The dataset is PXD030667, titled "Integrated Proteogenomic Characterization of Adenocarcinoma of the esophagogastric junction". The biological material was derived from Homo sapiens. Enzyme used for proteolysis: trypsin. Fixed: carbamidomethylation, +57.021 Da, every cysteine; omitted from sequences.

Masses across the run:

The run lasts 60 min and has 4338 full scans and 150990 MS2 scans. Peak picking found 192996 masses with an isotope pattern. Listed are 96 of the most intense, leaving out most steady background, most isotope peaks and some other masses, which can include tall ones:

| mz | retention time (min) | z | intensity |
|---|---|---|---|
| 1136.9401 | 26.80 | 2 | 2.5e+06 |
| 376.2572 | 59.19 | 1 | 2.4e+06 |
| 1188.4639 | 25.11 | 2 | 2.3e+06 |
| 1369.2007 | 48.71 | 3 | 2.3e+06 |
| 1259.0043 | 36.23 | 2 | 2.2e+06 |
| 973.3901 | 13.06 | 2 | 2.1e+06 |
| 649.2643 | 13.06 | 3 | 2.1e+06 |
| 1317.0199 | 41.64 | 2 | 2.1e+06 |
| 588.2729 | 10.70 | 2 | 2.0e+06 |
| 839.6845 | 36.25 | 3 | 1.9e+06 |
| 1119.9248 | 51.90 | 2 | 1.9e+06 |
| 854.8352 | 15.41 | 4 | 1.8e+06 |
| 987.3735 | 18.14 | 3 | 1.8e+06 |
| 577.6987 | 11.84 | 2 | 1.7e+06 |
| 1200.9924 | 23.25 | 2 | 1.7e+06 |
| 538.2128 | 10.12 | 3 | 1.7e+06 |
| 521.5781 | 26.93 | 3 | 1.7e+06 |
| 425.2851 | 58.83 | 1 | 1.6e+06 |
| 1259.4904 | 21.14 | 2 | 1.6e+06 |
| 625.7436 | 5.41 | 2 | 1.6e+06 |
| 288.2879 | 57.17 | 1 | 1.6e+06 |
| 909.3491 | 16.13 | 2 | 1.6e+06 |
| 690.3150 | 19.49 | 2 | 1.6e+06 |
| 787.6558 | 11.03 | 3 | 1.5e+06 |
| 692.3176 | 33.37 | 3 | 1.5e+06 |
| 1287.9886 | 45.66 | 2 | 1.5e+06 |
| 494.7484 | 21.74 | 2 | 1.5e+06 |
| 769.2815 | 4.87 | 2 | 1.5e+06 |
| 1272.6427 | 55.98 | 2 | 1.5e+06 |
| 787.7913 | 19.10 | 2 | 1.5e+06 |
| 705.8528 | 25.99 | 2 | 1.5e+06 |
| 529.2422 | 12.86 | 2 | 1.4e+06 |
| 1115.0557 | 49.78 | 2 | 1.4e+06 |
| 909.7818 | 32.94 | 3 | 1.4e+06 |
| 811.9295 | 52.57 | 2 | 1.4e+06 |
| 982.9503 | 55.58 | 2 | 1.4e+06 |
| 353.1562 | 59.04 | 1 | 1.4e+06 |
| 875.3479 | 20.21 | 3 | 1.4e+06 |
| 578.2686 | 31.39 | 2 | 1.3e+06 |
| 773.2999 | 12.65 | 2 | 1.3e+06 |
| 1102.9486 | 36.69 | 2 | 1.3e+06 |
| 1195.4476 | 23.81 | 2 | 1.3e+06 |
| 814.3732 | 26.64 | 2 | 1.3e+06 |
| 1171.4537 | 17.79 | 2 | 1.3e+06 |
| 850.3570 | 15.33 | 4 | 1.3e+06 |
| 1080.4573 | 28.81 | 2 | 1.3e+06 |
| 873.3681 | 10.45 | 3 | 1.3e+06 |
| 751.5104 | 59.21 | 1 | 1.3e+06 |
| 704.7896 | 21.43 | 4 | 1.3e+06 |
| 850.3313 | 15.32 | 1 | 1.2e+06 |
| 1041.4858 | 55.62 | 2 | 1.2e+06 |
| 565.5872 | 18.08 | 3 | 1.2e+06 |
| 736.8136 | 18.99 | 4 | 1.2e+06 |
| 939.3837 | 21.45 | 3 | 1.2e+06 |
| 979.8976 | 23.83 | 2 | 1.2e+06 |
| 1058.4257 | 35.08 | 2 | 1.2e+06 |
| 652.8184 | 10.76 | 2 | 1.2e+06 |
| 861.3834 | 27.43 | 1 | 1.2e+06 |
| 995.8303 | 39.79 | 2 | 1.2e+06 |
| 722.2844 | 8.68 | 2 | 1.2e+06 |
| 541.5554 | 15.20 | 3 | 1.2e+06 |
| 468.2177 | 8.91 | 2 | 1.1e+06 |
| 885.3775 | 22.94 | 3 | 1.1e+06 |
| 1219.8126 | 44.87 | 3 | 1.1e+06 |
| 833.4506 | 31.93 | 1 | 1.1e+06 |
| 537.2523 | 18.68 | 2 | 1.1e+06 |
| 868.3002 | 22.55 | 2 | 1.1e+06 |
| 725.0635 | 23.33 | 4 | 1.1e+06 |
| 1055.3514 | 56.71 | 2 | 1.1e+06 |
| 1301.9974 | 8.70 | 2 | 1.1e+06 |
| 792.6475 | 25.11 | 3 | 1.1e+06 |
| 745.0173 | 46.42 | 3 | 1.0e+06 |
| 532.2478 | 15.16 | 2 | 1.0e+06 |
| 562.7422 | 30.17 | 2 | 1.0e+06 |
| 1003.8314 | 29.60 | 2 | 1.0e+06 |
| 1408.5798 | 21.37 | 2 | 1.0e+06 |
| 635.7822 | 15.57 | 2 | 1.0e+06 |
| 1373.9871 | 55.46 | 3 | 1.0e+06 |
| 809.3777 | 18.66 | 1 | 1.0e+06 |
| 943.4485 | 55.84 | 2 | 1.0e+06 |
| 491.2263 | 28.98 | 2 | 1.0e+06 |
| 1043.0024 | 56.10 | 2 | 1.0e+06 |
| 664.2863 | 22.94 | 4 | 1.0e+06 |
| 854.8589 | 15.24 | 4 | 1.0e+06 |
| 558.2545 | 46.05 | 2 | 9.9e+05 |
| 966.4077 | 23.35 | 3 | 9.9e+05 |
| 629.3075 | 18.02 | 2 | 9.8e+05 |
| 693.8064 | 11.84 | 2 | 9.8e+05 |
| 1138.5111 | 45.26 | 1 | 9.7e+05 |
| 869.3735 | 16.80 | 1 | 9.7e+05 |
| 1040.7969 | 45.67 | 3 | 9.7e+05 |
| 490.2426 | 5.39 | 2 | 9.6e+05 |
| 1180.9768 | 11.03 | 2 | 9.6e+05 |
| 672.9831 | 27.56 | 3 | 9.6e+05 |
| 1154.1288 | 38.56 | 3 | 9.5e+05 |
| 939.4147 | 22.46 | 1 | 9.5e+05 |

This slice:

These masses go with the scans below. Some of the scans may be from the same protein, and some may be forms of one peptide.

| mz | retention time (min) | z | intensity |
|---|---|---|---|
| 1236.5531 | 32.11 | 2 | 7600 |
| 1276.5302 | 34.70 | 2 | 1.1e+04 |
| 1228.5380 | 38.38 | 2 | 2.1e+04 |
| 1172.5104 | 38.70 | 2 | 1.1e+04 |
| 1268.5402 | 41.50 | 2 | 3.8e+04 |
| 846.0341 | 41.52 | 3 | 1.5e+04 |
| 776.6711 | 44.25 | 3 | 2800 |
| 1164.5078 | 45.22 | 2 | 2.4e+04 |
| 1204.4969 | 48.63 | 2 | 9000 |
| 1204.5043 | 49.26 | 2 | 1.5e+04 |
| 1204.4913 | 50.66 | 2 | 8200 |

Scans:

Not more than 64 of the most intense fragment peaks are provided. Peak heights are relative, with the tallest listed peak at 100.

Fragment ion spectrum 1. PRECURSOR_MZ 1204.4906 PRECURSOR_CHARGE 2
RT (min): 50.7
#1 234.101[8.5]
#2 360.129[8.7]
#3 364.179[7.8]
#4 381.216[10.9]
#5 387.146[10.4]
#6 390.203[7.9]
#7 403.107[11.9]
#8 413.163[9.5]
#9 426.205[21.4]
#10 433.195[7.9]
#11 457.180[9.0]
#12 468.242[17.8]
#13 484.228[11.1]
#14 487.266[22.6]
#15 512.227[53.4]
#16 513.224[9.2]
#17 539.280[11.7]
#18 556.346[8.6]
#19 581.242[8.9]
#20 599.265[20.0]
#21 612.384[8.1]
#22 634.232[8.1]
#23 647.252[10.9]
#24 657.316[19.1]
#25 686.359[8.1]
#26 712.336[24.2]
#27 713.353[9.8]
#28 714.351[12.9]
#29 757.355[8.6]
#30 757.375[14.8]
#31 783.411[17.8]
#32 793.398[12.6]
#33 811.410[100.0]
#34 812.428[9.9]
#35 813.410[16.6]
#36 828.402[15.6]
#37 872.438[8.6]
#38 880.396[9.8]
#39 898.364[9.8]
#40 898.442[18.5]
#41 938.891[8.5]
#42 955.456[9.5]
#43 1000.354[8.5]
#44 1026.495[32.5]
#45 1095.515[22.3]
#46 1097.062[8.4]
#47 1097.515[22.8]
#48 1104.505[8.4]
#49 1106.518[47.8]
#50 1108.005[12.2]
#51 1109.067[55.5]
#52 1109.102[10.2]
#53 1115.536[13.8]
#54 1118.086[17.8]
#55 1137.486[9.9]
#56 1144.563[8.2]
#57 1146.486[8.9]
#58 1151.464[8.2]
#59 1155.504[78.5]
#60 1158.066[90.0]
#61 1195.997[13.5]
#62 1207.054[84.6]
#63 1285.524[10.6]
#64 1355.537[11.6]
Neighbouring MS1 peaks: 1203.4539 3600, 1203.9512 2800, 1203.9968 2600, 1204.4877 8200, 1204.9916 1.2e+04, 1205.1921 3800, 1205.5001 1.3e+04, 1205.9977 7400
Ions assigned: 381.216 -> y3 | 468.242 -> y4 | 757.375 -> y7 | 828.402 -> y8 | 413.163 -> b4 | 512.227 -> b5 | 599.265 -> b6 | 712.336 -> b7 | 811.410 -> b8 | 898.442 -> b9 | 955.456 -> b10 | 1026.495 -> b11 | 1355.537 -> y13-H3PO4 | 581.242 -> b6-H2O | 793.398 -> b8-H2O | 1095.515 -> b12-H3PO4 | 783.411 -> a8 | 1155.504 -> precursor-H3PO4(2+) | 1195.997 -> precursor-NH3(2+)
Peptide candidates:
1) HGSMVSLVSGAS(ph)GYS(ph)ATSTSSFK, 0.70
2) HGSMVSLVSGASGY(ph)S(ph)ATSTSSFK, 0.15
3) HGSMVSLVSGAS(ph)GY(ph)SATSTSSFK, 0.10
These differ only in where the modification sits.
From: Ceramide transfer protein (CERT1, Q9Y5P4)

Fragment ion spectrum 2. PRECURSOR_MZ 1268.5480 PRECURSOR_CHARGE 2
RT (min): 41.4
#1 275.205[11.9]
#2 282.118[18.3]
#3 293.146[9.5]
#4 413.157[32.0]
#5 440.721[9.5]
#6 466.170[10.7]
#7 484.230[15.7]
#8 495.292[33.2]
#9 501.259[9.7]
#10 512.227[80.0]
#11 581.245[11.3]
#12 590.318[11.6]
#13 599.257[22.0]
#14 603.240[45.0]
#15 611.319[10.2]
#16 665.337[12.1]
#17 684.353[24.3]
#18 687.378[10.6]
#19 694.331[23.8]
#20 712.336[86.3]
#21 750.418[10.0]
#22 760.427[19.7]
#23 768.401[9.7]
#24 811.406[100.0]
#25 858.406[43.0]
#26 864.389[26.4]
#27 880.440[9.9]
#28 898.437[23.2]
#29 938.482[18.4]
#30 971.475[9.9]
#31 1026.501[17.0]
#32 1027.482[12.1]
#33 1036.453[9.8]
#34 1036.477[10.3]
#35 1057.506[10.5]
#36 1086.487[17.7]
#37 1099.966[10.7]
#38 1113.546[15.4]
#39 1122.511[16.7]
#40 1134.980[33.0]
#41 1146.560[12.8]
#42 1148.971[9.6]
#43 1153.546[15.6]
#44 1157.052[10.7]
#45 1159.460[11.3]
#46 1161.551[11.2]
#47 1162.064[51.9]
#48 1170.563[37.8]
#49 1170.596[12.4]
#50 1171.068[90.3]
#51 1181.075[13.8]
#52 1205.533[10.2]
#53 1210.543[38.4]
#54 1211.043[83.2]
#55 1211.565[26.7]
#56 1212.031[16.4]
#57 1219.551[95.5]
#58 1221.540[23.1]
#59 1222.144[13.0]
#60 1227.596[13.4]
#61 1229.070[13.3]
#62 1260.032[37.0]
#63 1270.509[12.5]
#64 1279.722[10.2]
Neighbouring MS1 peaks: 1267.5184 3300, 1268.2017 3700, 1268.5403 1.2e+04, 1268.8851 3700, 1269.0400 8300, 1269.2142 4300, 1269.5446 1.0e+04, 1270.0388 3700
Ions assigned: 275.205 -> y2 | 864.389 -> y7 | 1036.477 -> y9 | 282.118 -> b3 | 413.157 -> b4 | 512.227 -> b5 | 599.257 -> b6 | 712.336 -> b7 | 811.406 -> b8 | 898.437 -> b9 | 1026.501 -> b11 | 1113.546 -> b12 | 1170.563 -> b13 | 938.482 -> y9-H3PO4 | 1122.511 -> y22-H3PO4(2+) | 581.245 -> b6-H2O | 694.331 -> b7-H2O | 880.440 -> b9-H2O | 484.230 -> a5 | 1219.551 -> precursor-H3PO4(2+) | 1260.032 -> precursor-NH3(2+)
Peptide candidates:
1) HGSMVSLVSGASGYS(ph)ATSTSS(ph)FKK, 0.35
2) HGSMVSLVSGASGYS(ph)ATSTS(ph)SFKK, 0.30
3) HGSMVSLVSGASGYS(ph)ATS(ph)TSSFKK, 0.15
4) HGSMVSLVSGASGYS(ph)ATST(ph)SSFKK, 0.05
5) anything else, 0.15
These differ only in where the modification sits.
From: Ceramide transfer protein (CERT1, Q9Y5P4)

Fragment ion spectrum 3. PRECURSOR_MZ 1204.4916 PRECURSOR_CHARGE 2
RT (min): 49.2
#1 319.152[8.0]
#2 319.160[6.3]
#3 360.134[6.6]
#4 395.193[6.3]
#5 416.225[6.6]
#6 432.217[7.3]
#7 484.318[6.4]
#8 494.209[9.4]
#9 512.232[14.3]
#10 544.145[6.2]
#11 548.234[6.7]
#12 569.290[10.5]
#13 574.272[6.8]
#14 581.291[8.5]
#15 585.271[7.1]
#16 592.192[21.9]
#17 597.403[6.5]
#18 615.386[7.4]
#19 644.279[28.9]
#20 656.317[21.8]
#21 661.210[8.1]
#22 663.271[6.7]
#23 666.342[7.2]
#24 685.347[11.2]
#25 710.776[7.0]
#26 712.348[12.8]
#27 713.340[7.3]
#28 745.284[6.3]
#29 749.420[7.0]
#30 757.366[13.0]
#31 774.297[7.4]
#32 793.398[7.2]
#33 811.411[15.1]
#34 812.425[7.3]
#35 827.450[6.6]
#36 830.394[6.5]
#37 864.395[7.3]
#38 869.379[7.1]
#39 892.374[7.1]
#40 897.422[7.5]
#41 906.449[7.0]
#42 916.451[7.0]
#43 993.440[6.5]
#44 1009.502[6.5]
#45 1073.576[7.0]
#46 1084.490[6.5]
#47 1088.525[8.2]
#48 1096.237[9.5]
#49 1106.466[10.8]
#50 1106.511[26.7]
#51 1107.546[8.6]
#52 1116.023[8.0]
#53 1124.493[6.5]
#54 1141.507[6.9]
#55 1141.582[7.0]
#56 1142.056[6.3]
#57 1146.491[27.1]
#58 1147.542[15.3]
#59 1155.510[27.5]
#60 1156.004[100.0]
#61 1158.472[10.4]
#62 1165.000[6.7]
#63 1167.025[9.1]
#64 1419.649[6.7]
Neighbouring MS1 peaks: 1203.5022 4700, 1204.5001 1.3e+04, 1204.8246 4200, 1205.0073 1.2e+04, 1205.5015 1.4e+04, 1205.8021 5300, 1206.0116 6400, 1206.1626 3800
Ions assigned: 569.290 -> y5 | 656.317 -> y6 | 757.366 -> y7 | 1158.472 -> y10 | 512.232 -> b5 | 712.348 -> b7 | 811.411 -> b8 | 1106.466 -> b11 | 897.422 -> y9-H3PO4 | 494.209 -> b5-H2O | 793.398 -> b8-H2O | 1155.510 -> precursor-H3PO4(2+)
Peptide candidates:
1) HGSMVSLVS(ph)GASGYS(ph)ATSTSSFK, 0.40
2) HGSMVSLVS(ph)GASGY(ph)SATSTSSFK, 0.10
3) HGS(ph)MVSLVSGASGYS(ph)ATSTSSFK, 0.10
4) HGSMVSLVS(ph)GAS(ph)GYSATSTSSFK, 0.05
5) anything else, 0.35
These differ only in where the modification sits.
From: Ceramide transfer protein (CERT1, Q9Y5P4), if the peptide is right

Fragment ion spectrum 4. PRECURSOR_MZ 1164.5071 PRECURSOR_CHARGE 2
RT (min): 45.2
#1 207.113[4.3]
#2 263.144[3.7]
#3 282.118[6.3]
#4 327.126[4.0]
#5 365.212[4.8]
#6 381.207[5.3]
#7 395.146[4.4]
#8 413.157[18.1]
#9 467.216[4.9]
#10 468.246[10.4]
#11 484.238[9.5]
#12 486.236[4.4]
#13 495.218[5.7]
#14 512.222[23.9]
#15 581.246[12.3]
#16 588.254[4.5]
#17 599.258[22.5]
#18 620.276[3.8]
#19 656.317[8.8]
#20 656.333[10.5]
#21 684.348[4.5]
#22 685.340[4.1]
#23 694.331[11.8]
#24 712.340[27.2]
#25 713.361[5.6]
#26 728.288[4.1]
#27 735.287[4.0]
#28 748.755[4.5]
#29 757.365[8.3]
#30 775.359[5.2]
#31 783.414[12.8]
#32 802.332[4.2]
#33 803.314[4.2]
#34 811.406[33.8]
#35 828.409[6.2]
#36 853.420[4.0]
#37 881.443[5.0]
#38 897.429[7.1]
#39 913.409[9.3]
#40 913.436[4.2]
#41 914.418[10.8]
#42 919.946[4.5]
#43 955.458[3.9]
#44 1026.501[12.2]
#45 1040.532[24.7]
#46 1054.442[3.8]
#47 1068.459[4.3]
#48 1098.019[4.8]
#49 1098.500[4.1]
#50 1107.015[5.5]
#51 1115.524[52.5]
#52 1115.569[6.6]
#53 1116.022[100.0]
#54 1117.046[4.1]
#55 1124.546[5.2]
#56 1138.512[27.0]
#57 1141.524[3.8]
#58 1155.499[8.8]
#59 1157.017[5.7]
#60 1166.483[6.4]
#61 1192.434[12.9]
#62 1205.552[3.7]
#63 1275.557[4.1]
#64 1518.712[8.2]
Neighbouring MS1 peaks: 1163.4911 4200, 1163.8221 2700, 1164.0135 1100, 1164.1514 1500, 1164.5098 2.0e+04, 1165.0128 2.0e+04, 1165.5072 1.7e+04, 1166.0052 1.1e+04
Ions assigned: 381.207 -> y3 | 468.246 -> y4 | 656.333 -> y6 | 757.365 -> y7 | 828.409 -> y8 | 282.118 -> b3 | 413.157 -> b4 | 512.222 -> b5 | 599.258 -> b6 | 712.340 -> b7 | 811.406 -> b8 | 955.458 -> b10 | 1026.501 -> b11 | 897.429 -> y9-H3PO4 | 1275.557 -> y13-H3PO4 | 1518.712 -> y16-H3PO4 | 395.146 -> b4-H2O | 581.246 -> b6-H2O | 694.331 -> b7-H2O | 684.348 -> a7 | 783.414 -> a8 | 1115.524 -> precursor-H3PO4(2+) | 1155.499 -> precursor-H2O(2+) | 1116.022 -> precursor-H3PO4(2+) iso1
Peptide candidates:
1) HGSMVSLVSGASGYS(ph)ATSTSSFK, 0.75
2) HGSMVSLVSGAS(ph)GYSATSTSSFK, 0.20
These differ only in where the modification sits.
From: Ceramide transfer protein (CERT1, Q9Y5P4)

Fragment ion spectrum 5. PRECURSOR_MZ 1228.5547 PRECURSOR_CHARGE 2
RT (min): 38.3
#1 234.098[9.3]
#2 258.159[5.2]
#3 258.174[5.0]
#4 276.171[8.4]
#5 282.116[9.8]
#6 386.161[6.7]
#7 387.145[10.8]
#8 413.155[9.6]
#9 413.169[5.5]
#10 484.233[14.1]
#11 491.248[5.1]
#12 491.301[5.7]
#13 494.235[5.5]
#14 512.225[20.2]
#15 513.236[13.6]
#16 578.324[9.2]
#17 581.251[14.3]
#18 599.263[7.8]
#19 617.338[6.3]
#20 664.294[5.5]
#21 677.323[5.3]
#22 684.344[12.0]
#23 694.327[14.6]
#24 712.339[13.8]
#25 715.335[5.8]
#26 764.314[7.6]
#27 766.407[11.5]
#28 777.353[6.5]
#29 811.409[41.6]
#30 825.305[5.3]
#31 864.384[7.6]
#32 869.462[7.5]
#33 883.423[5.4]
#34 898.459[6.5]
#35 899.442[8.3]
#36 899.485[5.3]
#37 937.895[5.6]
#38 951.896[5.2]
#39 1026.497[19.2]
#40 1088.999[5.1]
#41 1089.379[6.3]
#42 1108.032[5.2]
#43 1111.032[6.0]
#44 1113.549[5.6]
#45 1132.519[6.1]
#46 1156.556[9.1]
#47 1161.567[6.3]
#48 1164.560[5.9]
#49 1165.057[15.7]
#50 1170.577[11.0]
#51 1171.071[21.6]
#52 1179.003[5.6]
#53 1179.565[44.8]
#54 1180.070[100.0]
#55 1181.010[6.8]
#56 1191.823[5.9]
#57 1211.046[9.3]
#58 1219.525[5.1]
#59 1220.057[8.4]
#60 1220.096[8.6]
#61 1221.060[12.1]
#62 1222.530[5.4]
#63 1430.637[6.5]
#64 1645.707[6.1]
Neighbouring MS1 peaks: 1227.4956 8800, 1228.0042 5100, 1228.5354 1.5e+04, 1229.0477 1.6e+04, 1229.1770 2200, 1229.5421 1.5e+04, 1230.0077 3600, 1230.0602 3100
Ions assigned: 777.353 -> y6 | 864.384 -> y7 | 1430.637 -> y13 | 1645.707 -> y16 | 282.116 -> b3 | 413.155 -> b4 | 512.225 -> b5 | 599.263 -> b6 | 712.339 -> b7 | 811.409 -> b8 | 898.459 -> b9 | 1026.497 -> b11 | 1113.549 -> b12 | 1170.577 -> b13 | 491.301 -> y4-H3PO4 | 578.324 -> y5-H3PO4 | 766.407 -> y7-H3PO4 | 1111.032 -> y23-H3PO4(2+) | 581.251 -> b6-H2O | 694.327 -> b7-H2O | 484.233 -> a5 | 684.344 -> a7 | 1179.565 -> precursor-H3PO4(2+) | 1220.057 -> precursor-NH3(2+) | 276.171 -> internal-FK | 1180.070 -> precursor-H3PO4(2+) iso1
Peptide candidates:
1) HGSMVSLVSGASGYSATSTSS(ph)FKK, 0.80
2) HGSMVSLVSGASGYSATSTS(ph)SFKK, 0.15
These differ only in where the modification sits.
From: Ceramide transfer protein (CERT1, Q9Y5P4)

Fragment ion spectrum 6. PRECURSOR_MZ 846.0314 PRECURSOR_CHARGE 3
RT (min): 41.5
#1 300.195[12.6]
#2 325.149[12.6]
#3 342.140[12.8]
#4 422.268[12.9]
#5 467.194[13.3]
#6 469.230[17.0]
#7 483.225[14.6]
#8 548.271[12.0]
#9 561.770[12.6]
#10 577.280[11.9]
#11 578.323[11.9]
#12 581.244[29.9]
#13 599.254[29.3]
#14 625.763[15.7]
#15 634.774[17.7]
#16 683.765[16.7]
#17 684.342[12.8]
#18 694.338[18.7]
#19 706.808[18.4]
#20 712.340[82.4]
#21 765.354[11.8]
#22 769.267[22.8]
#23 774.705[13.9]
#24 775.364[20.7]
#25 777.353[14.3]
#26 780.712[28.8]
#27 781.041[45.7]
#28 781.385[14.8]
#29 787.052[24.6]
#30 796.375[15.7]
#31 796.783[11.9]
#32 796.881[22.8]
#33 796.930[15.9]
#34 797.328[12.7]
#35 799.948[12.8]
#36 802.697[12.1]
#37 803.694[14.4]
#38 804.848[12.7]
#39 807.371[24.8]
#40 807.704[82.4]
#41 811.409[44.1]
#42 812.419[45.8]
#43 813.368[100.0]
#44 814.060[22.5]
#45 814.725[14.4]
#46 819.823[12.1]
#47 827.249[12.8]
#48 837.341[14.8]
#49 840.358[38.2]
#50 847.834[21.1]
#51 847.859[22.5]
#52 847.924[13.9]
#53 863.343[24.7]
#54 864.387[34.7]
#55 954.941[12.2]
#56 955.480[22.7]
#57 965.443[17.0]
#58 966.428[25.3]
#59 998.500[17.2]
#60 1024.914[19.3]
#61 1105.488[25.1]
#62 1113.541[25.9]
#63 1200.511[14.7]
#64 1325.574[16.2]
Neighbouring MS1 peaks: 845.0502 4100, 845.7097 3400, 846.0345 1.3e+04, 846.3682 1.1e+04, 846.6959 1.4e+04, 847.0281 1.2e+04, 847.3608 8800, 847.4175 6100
Ions assigned: 422.268 -> y3 | 777.353 -> y6 | 864.387 -> y7 | 965.443 -> y8 | 483.225 -> y8(2+) | 683.765 -> y11(2+) | 819.823 -> y15(2+) | 863.343 -> y16(2+) | 599.254 -> b6 | 712.340 -> b7 | 811.409 -> b8 | 955.480 -> b10 | 1113.541 -> b12 | 578.323 -> y5-H3PO4 | 1105.488 -> y10-H3PO4 | 634.774 -> y11-H3PO4(2+) | 1325.574 -> y12-H3PO4 | 706.808 -> y13-H3PO4(2+) | 581.244 -> b6-H2O | 694.338 -> b7-H2O | 469.230 -> b10-H2O(2+) | 548.271 -> b12-H2O(2+) | 813.368 -> precursor-H3PO4(3+) | 840.358 -> precursor-NH3(3+) | 812.419 -> b8 iso1
Peptide candidates:
1) HGSMVSLVSGASGYS(ph)ATSTSS(ph)FKK, 0.35
2) HGSMVSLVSGASGYS(ph)ATSTS(ph)SFKK, 0.20
3) HGSMVSLVSGASGYSAT(ph)STSS(ph)FKK, 0.10
4) HGSMVSLVSGASGY(ph)SATSTSS(ph)FKK, 0.05
5) anything else, 0.30
These differ only in where the modification sits.
From: Ceramide transfer protein (CERT1, Q9Y5P4), if the peptide is right

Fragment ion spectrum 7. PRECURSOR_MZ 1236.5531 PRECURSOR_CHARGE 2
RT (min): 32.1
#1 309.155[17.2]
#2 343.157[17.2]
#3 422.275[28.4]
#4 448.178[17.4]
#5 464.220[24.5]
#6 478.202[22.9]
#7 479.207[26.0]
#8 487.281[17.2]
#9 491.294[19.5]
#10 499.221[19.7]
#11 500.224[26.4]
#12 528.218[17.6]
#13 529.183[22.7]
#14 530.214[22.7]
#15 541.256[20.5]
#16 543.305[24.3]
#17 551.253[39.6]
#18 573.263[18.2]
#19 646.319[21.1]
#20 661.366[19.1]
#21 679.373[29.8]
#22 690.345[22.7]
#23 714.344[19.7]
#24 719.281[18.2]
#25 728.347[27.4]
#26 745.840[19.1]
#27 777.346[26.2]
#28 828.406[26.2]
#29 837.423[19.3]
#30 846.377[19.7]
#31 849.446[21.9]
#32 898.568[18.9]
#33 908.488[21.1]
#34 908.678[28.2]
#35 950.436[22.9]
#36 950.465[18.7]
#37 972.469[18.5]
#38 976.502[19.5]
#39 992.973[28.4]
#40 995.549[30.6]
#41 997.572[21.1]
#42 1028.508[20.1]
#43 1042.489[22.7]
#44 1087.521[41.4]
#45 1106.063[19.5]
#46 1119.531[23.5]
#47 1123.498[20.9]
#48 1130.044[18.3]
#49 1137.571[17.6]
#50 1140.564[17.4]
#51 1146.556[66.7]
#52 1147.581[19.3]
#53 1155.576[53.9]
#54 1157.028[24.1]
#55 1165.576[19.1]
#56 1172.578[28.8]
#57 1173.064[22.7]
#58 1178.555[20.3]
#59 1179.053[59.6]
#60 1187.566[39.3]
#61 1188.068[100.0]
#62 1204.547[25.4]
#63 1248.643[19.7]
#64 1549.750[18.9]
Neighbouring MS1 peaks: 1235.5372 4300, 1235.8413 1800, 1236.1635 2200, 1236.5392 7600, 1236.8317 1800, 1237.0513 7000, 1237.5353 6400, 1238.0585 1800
Ions assigned: 422.275 -> y3 | 777.346 -> y6 | 1123.498 -> y10 | 528.218 -> b5 | 728.347 -> b7 | 1042.489 -> b11 | 491.294 -> y4-H3PO4 | 679.373 -> y6-H3PO4 | 846.377 -> y7-H2O | 464.220 -> b5-CH4SO | 551.253 -> b6-CH4SO | 500.224 -> a5 | 1187.566 -> precursor-H3PO4(2+) | 1204.547 -> precursor-CH4SO(2+) | 1188.068 -> precursor-H3PO4(2+) iso1
Peptide candidates:
1) HGSM(ox)VSLVSGASGYSATSTSS(ph)FKK, 0.80
2) anything else, 0.20
From: Ceramide transfer protein (CERT1, Q9Y5P4), if the peptide is right

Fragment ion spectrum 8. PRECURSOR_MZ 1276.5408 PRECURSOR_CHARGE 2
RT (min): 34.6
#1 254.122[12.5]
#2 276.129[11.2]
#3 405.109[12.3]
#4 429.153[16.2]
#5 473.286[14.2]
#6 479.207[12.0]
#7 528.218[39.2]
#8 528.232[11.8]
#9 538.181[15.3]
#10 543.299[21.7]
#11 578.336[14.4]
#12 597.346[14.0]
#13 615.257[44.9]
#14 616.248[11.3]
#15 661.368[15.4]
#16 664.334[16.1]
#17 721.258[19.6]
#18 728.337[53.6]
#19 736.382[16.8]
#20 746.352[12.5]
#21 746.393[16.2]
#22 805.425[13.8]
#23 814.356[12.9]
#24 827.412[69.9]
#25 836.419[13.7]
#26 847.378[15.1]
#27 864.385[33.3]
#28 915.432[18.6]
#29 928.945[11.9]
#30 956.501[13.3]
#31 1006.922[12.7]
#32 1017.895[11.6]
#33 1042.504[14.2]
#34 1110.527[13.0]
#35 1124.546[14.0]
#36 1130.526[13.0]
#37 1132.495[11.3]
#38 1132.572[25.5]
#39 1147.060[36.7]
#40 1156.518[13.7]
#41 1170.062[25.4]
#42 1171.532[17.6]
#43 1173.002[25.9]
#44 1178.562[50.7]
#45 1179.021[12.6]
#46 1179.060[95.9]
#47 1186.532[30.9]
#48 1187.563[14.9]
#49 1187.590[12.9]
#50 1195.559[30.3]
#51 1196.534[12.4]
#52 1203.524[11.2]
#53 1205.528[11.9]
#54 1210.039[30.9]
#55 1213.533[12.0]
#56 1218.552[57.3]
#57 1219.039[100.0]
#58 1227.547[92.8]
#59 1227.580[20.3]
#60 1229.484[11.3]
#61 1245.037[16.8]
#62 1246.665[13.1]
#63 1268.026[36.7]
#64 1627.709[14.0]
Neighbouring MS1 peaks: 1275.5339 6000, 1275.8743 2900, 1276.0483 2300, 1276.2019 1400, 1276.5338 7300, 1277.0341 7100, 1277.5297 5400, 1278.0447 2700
Ions assigned: 864.385 -> y7 | 429.153 -> b4 | 528.218 -> b5 | 615.257 -> b6 | 728.337 -> b7 | 827.412 -> b8 | 1042.504 -> b11 | 1186.532 -> b13 | 578.336 -> y5-H3PO4 | 1627.709 -> y16-H3PO4 | 814.356 -> y16-H3PO4(2+) | 1130.526 -> y22-H3PO4(2+) | 254.122 -> a3 | 1227.547 -> precursor-H3PO4(2+) | 1268.026 -> precursor-NH3(2+)
Peptide candidates:
1) HGSM(ox)VSLVSGASGYS(ph)ATSTSS(ph)FKK, 0.20
2) HGSM(ox)VSLVSGASGYS(ph)ATSTS(ph)SFKK, 0.15
3) HGSM(ox)VSLVSGASGYSAT(ph)STSS(ph)FKK, 0.05
4) HGSM(ox)VSLVSGASGY(ph)SATSTSS(ph)FKK, 0.05
5) anything else, 0.55
These differ only in where the modification sits.
From: Ceramide transfer protein (CERT1, Q9Y5P4), if the peptide is right

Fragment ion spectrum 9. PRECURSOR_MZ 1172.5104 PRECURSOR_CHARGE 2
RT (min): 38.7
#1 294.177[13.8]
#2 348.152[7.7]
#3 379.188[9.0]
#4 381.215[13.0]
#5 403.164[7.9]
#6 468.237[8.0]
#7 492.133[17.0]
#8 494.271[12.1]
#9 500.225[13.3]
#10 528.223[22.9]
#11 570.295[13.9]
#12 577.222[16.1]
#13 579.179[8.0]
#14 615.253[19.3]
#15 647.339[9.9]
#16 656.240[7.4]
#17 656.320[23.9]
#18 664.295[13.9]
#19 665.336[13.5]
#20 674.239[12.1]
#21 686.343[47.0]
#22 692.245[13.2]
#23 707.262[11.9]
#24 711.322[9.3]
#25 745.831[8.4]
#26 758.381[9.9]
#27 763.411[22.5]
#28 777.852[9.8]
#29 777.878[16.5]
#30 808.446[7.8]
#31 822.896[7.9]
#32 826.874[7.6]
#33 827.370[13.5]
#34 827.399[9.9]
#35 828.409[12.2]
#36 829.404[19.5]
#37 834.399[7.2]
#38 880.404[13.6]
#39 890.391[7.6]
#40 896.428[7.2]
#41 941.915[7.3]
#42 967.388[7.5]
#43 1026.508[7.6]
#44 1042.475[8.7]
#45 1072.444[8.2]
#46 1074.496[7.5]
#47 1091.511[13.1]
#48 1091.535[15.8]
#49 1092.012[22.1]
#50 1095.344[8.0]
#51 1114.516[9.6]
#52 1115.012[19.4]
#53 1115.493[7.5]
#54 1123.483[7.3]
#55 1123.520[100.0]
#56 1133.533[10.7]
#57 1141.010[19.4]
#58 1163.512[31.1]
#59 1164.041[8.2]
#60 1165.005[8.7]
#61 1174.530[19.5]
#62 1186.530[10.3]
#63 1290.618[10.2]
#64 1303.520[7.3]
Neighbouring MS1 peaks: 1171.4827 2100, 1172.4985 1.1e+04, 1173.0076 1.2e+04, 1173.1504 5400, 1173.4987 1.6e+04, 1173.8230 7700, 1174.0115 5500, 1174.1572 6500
Ions assigned: 294.177 -> y2 | 381.215 -> y3 | 468.237 -> y4 | 656.320 -> y6 | 828.409 -> y8 | 528.223 -> b5 | 615.253 -> b6 | 827.399 -> b8 | 1042.475 -> b11 | 1186.530 -> b13 | 707.262 -> y14-NH3(2+) | 896.428 -> b9-H2O | 500.225 -> a5 | 1123.520 -> precursor-H3PO4(2+) | 1163.512 -> precursor-H2O(2+)
Peptide candidates:
1) HGSM(ox)VSLVSGASGYS(ph)ATSTSSFK, 0.60
2) HGSM(ox)VSLVSGAS(ph)GYSATSTSSFK, 0.15
3) HGSM(ox)VSLVS(ph)GASGYSATSTSSFK, 0.05
4) HGSM(ox)VSLVSGASGY(ph)SATSTSSFK, 0.05
5) anything else, 0.15
These differ only in where the modification sits.
From: Ceramide transfer protein (CERT1, Q9Y5P4)

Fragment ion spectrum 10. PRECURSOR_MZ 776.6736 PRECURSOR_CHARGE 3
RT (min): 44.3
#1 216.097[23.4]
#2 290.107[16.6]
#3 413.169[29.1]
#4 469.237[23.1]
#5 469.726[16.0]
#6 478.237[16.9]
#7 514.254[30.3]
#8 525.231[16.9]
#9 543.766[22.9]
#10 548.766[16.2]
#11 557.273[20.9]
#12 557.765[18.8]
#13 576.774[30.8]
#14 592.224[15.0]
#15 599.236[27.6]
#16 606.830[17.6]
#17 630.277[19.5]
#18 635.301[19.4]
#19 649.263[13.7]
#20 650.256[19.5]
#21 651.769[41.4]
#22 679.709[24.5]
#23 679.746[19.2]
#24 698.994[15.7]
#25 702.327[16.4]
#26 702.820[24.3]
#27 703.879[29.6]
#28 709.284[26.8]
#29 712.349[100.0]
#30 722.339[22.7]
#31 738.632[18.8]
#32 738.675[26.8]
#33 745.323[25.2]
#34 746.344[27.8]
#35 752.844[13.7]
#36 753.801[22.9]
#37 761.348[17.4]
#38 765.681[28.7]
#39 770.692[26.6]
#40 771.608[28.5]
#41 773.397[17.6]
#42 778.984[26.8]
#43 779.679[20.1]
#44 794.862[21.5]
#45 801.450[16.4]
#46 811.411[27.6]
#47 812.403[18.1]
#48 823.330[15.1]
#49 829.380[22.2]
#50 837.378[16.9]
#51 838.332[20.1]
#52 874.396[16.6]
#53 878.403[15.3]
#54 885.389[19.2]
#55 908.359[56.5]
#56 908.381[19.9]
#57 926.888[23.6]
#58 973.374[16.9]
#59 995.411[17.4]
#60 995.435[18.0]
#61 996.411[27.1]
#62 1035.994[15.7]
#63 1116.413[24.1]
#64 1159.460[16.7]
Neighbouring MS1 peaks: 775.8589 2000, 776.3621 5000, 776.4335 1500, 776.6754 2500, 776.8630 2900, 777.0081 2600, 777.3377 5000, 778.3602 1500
Ions assigned: 649.263 -> y5 | 908.381 -> y8 | 995.411 -> y9 | 651.769 -> y12(2+) | 712.349 -> b7 | 811.411 -> b8 | 478.237 -> b10(2+) | 557.273 -> b12(2+) | 746.344 -> b16(2+) | 599.236 -> y11-H2O(2+) | 469.237 -> b10-H2O(2+) | 576.774 -> b13-H2O(2+) | 216.097 -> internal-SGA
Peptide candidates:
1) HGSMVSLVSGASGYSATSTSS(ph)FK, 0.25
2) HGSMVSLVSGASGYSATST(ph)SSFK, 0.20
3) HGSMVSLVSGASGYSATSTS(ph)SFK, 0.20
4) HGSMVSLVSGASGYSATS(ph)TSSFK, 0.15
5) anything else, 0.20
These differ only in where the modification sits.
From: Ceramide transfer protein (CERT1, Q9Y5P4), if the peptide is right

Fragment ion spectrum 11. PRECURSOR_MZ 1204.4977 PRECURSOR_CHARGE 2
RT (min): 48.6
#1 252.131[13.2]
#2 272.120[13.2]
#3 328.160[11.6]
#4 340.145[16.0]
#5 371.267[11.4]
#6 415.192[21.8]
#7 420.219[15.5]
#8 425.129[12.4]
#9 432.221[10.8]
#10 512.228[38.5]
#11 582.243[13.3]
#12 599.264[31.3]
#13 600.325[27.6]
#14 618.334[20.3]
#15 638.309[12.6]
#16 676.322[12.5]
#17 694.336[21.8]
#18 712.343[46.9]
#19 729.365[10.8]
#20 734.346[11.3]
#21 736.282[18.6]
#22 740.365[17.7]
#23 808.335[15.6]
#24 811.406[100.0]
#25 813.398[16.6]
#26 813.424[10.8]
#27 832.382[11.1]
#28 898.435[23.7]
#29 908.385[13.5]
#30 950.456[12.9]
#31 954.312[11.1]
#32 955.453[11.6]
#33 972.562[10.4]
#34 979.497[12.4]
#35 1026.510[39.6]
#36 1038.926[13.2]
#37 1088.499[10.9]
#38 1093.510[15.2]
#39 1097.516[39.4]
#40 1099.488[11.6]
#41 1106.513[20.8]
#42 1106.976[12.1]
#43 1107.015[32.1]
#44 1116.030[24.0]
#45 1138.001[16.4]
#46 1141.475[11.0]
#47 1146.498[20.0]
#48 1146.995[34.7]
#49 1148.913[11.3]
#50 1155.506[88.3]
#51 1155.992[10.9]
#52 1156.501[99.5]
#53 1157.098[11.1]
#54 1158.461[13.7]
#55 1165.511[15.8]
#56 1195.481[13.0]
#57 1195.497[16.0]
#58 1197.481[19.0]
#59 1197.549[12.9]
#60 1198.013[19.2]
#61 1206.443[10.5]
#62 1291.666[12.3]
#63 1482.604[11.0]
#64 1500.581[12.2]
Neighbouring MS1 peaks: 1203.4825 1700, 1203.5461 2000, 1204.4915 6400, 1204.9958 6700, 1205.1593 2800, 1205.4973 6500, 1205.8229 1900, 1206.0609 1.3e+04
Ions assigned: 736.282 -> y6 | 908.385 -> y8 | 512.228 -> b5 | 599.264 -> b6 | 712.343 -> b7 | 811.406 -> b8 | 898.435 -> b9 | 955.453 -> b10 | 1026.510 -> b11 | 638.309 -> y6-H3PO4 | 1197.481 -> y11-H3PO4 | 694.336 -> b7-H2O | 1482.604 -> b15-H2O | 1155.506 -> precursor-H3PO4(2+) | 1195.497 -> precursor-H2O(2+)
Peptide candidates:
1) HGSMVSLVSGASGYS(ph)ATSTSS(ph)FK, 0.20
2) HGSMVSLVSGASGYS(ph)ATSTS(ph)SFK, 0.20
3) HGSMVSLVSGASGYS(ph)ATS(ph)TSSFK, 0.10
4) HGSMVSLVSGAS(ph)GYSATSTSS(ph)FK, 0.05
5) anything else, 0.45
These differ only in where the modification sits.
From: Ceramide transfer protein (CERT1, Q9Y5P4), if the peptide is right

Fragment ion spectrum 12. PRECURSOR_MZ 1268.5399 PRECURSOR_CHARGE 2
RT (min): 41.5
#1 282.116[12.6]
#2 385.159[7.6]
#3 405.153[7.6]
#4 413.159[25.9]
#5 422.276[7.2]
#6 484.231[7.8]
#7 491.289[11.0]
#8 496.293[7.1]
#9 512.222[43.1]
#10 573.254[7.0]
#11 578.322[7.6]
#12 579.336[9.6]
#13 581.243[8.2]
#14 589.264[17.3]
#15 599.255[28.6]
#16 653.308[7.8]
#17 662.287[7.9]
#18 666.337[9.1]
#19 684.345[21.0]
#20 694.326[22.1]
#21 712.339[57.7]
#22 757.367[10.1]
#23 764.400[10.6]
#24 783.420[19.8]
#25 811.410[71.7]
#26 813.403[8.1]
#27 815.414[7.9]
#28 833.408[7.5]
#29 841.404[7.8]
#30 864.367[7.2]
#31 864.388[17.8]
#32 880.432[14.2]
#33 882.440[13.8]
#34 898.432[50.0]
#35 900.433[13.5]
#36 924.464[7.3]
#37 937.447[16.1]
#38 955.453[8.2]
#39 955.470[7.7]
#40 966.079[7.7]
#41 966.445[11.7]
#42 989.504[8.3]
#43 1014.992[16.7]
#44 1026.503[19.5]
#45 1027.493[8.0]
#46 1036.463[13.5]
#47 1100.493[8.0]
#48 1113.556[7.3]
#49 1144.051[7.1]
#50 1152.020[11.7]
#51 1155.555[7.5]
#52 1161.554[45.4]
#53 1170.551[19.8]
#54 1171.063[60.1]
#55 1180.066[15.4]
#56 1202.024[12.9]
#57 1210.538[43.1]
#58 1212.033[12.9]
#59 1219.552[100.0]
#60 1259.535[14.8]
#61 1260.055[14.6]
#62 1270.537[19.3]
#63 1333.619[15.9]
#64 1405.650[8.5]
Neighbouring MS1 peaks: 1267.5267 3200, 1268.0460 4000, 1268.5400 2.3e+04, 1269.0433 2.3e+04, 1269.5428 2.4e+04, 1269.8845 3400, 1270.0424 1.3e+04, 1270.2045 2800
Ions assigned: 422.276 -> y3 | 589.264 -> y4 | 864.388 -> y7 | 1036.463 -> y9 | 282.116 -> b3 | 413.159 -> b4 | 512.222 -> b5 | 599.255 -> b6 | 712.339 -> b7 | 811.410 -> b8 | 898.432 -> b9 | 955.470 -> b10 | 1026.503 -> b11 | 1113.556 -> b12 | 1170.551 -> b13 | 1333.619 -> b14 | 491.289 -> y4-H3PO4 | 578.322 -> y5-H3PO4 | 581.243 -> b6-H2O | 694.326 -> b7-H2O | 880.432 -> b9-H2O | 937.447 -> b10-H2O | 484.231 -> a5 | 684.345 -> a7 | 783.420 -> a8 | 1219.552 -> precursor-H3PO4(2+) | 1259.535 -> precursor-H2O(2+) | 1260.055 -> precursor-NH3(2+)
Peptide candidates:
1) HGSMVSLVSGASGYS(ph)ATSTSS(ph)FKK, 0.60
2) HGSMVSLVSGASGYS(ph)ATSTS(ph)SFKK, 0.15
3) HGSMVSLVSGASGYSAT(ph)STSS(ph)FKK, 0.05
4) anything else, 0.20
These differ only in where the modification sits.
From: Ceramide transfer protein (CERT1, Q9Y5P4), if the peptide is right

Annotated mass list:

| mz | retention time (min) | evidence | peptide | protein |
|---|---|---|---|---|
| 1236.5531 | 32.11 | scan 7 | HGSM(ox)VSLVSGASGYSATSTSS(ph)FKK (uncertain) | CERT1, if the peptide is right |
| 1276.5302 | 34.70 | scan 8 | HGSM(ox)VSLVSGASGYS(ph)ATSTSS(ph)FKK (only a guess) | CERT1, if the peptide is right |
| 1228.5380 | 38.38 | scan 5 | HGSMVSLVSGASGYSATSTSS(ph)FKK (site uncertain) | CERT1 |
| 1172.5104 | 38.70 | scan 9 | HGSM(ox)VSLVSGASGYS(ph)ATSTSSFK (site uncertain) | CERT1 |
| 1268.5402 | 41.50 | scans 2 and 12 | HGSMVSLVSGASGYS(ph)ATSTSS(ph)FKK (uncertain) | CERT1, if the peptide is right |
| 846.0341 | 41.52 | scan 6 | HGSMVSLVSGASGYS(ph)ATSTSS(ph)FKK (only a guess) | CERT1, if the peptide is right |
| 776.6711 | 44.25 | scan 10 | HGSMVSLVSGASGYSATSTSS(ph)FK (only a guess) | CERT1, if the peptide is right |
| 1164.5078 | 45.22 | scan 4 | HGSMVSLVSGASGYS(ph)ATSTSSFK (site uncertain) | CERT1 |
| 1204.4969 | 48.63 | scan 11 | HGSMVSLVSGASGYS(ph)ATSTSS(ph)FK (only a guess) | CERT1, if the peptide is right |
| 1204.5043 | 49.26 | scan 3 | HGSMVSLVS(ph)GASGYS(ph)ATSTSSFK (only a guess) | CERT1, if the peptide is right |
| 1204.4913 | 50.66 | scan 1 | HGSMVSLVSGAS(ph)GYS(ph)ATSTSSFK (site uncertain) | CERT1 |

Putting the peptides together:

- Scans 1, 2, 4, 5 and 9: 2 peptides of Ceramide transfer protein (CERT1, Q9Y5P4). These scans cover residues 130-153 of its 624 residues. Scans 3, 6, 7, 8, 10, 11 and 12 may belong here too.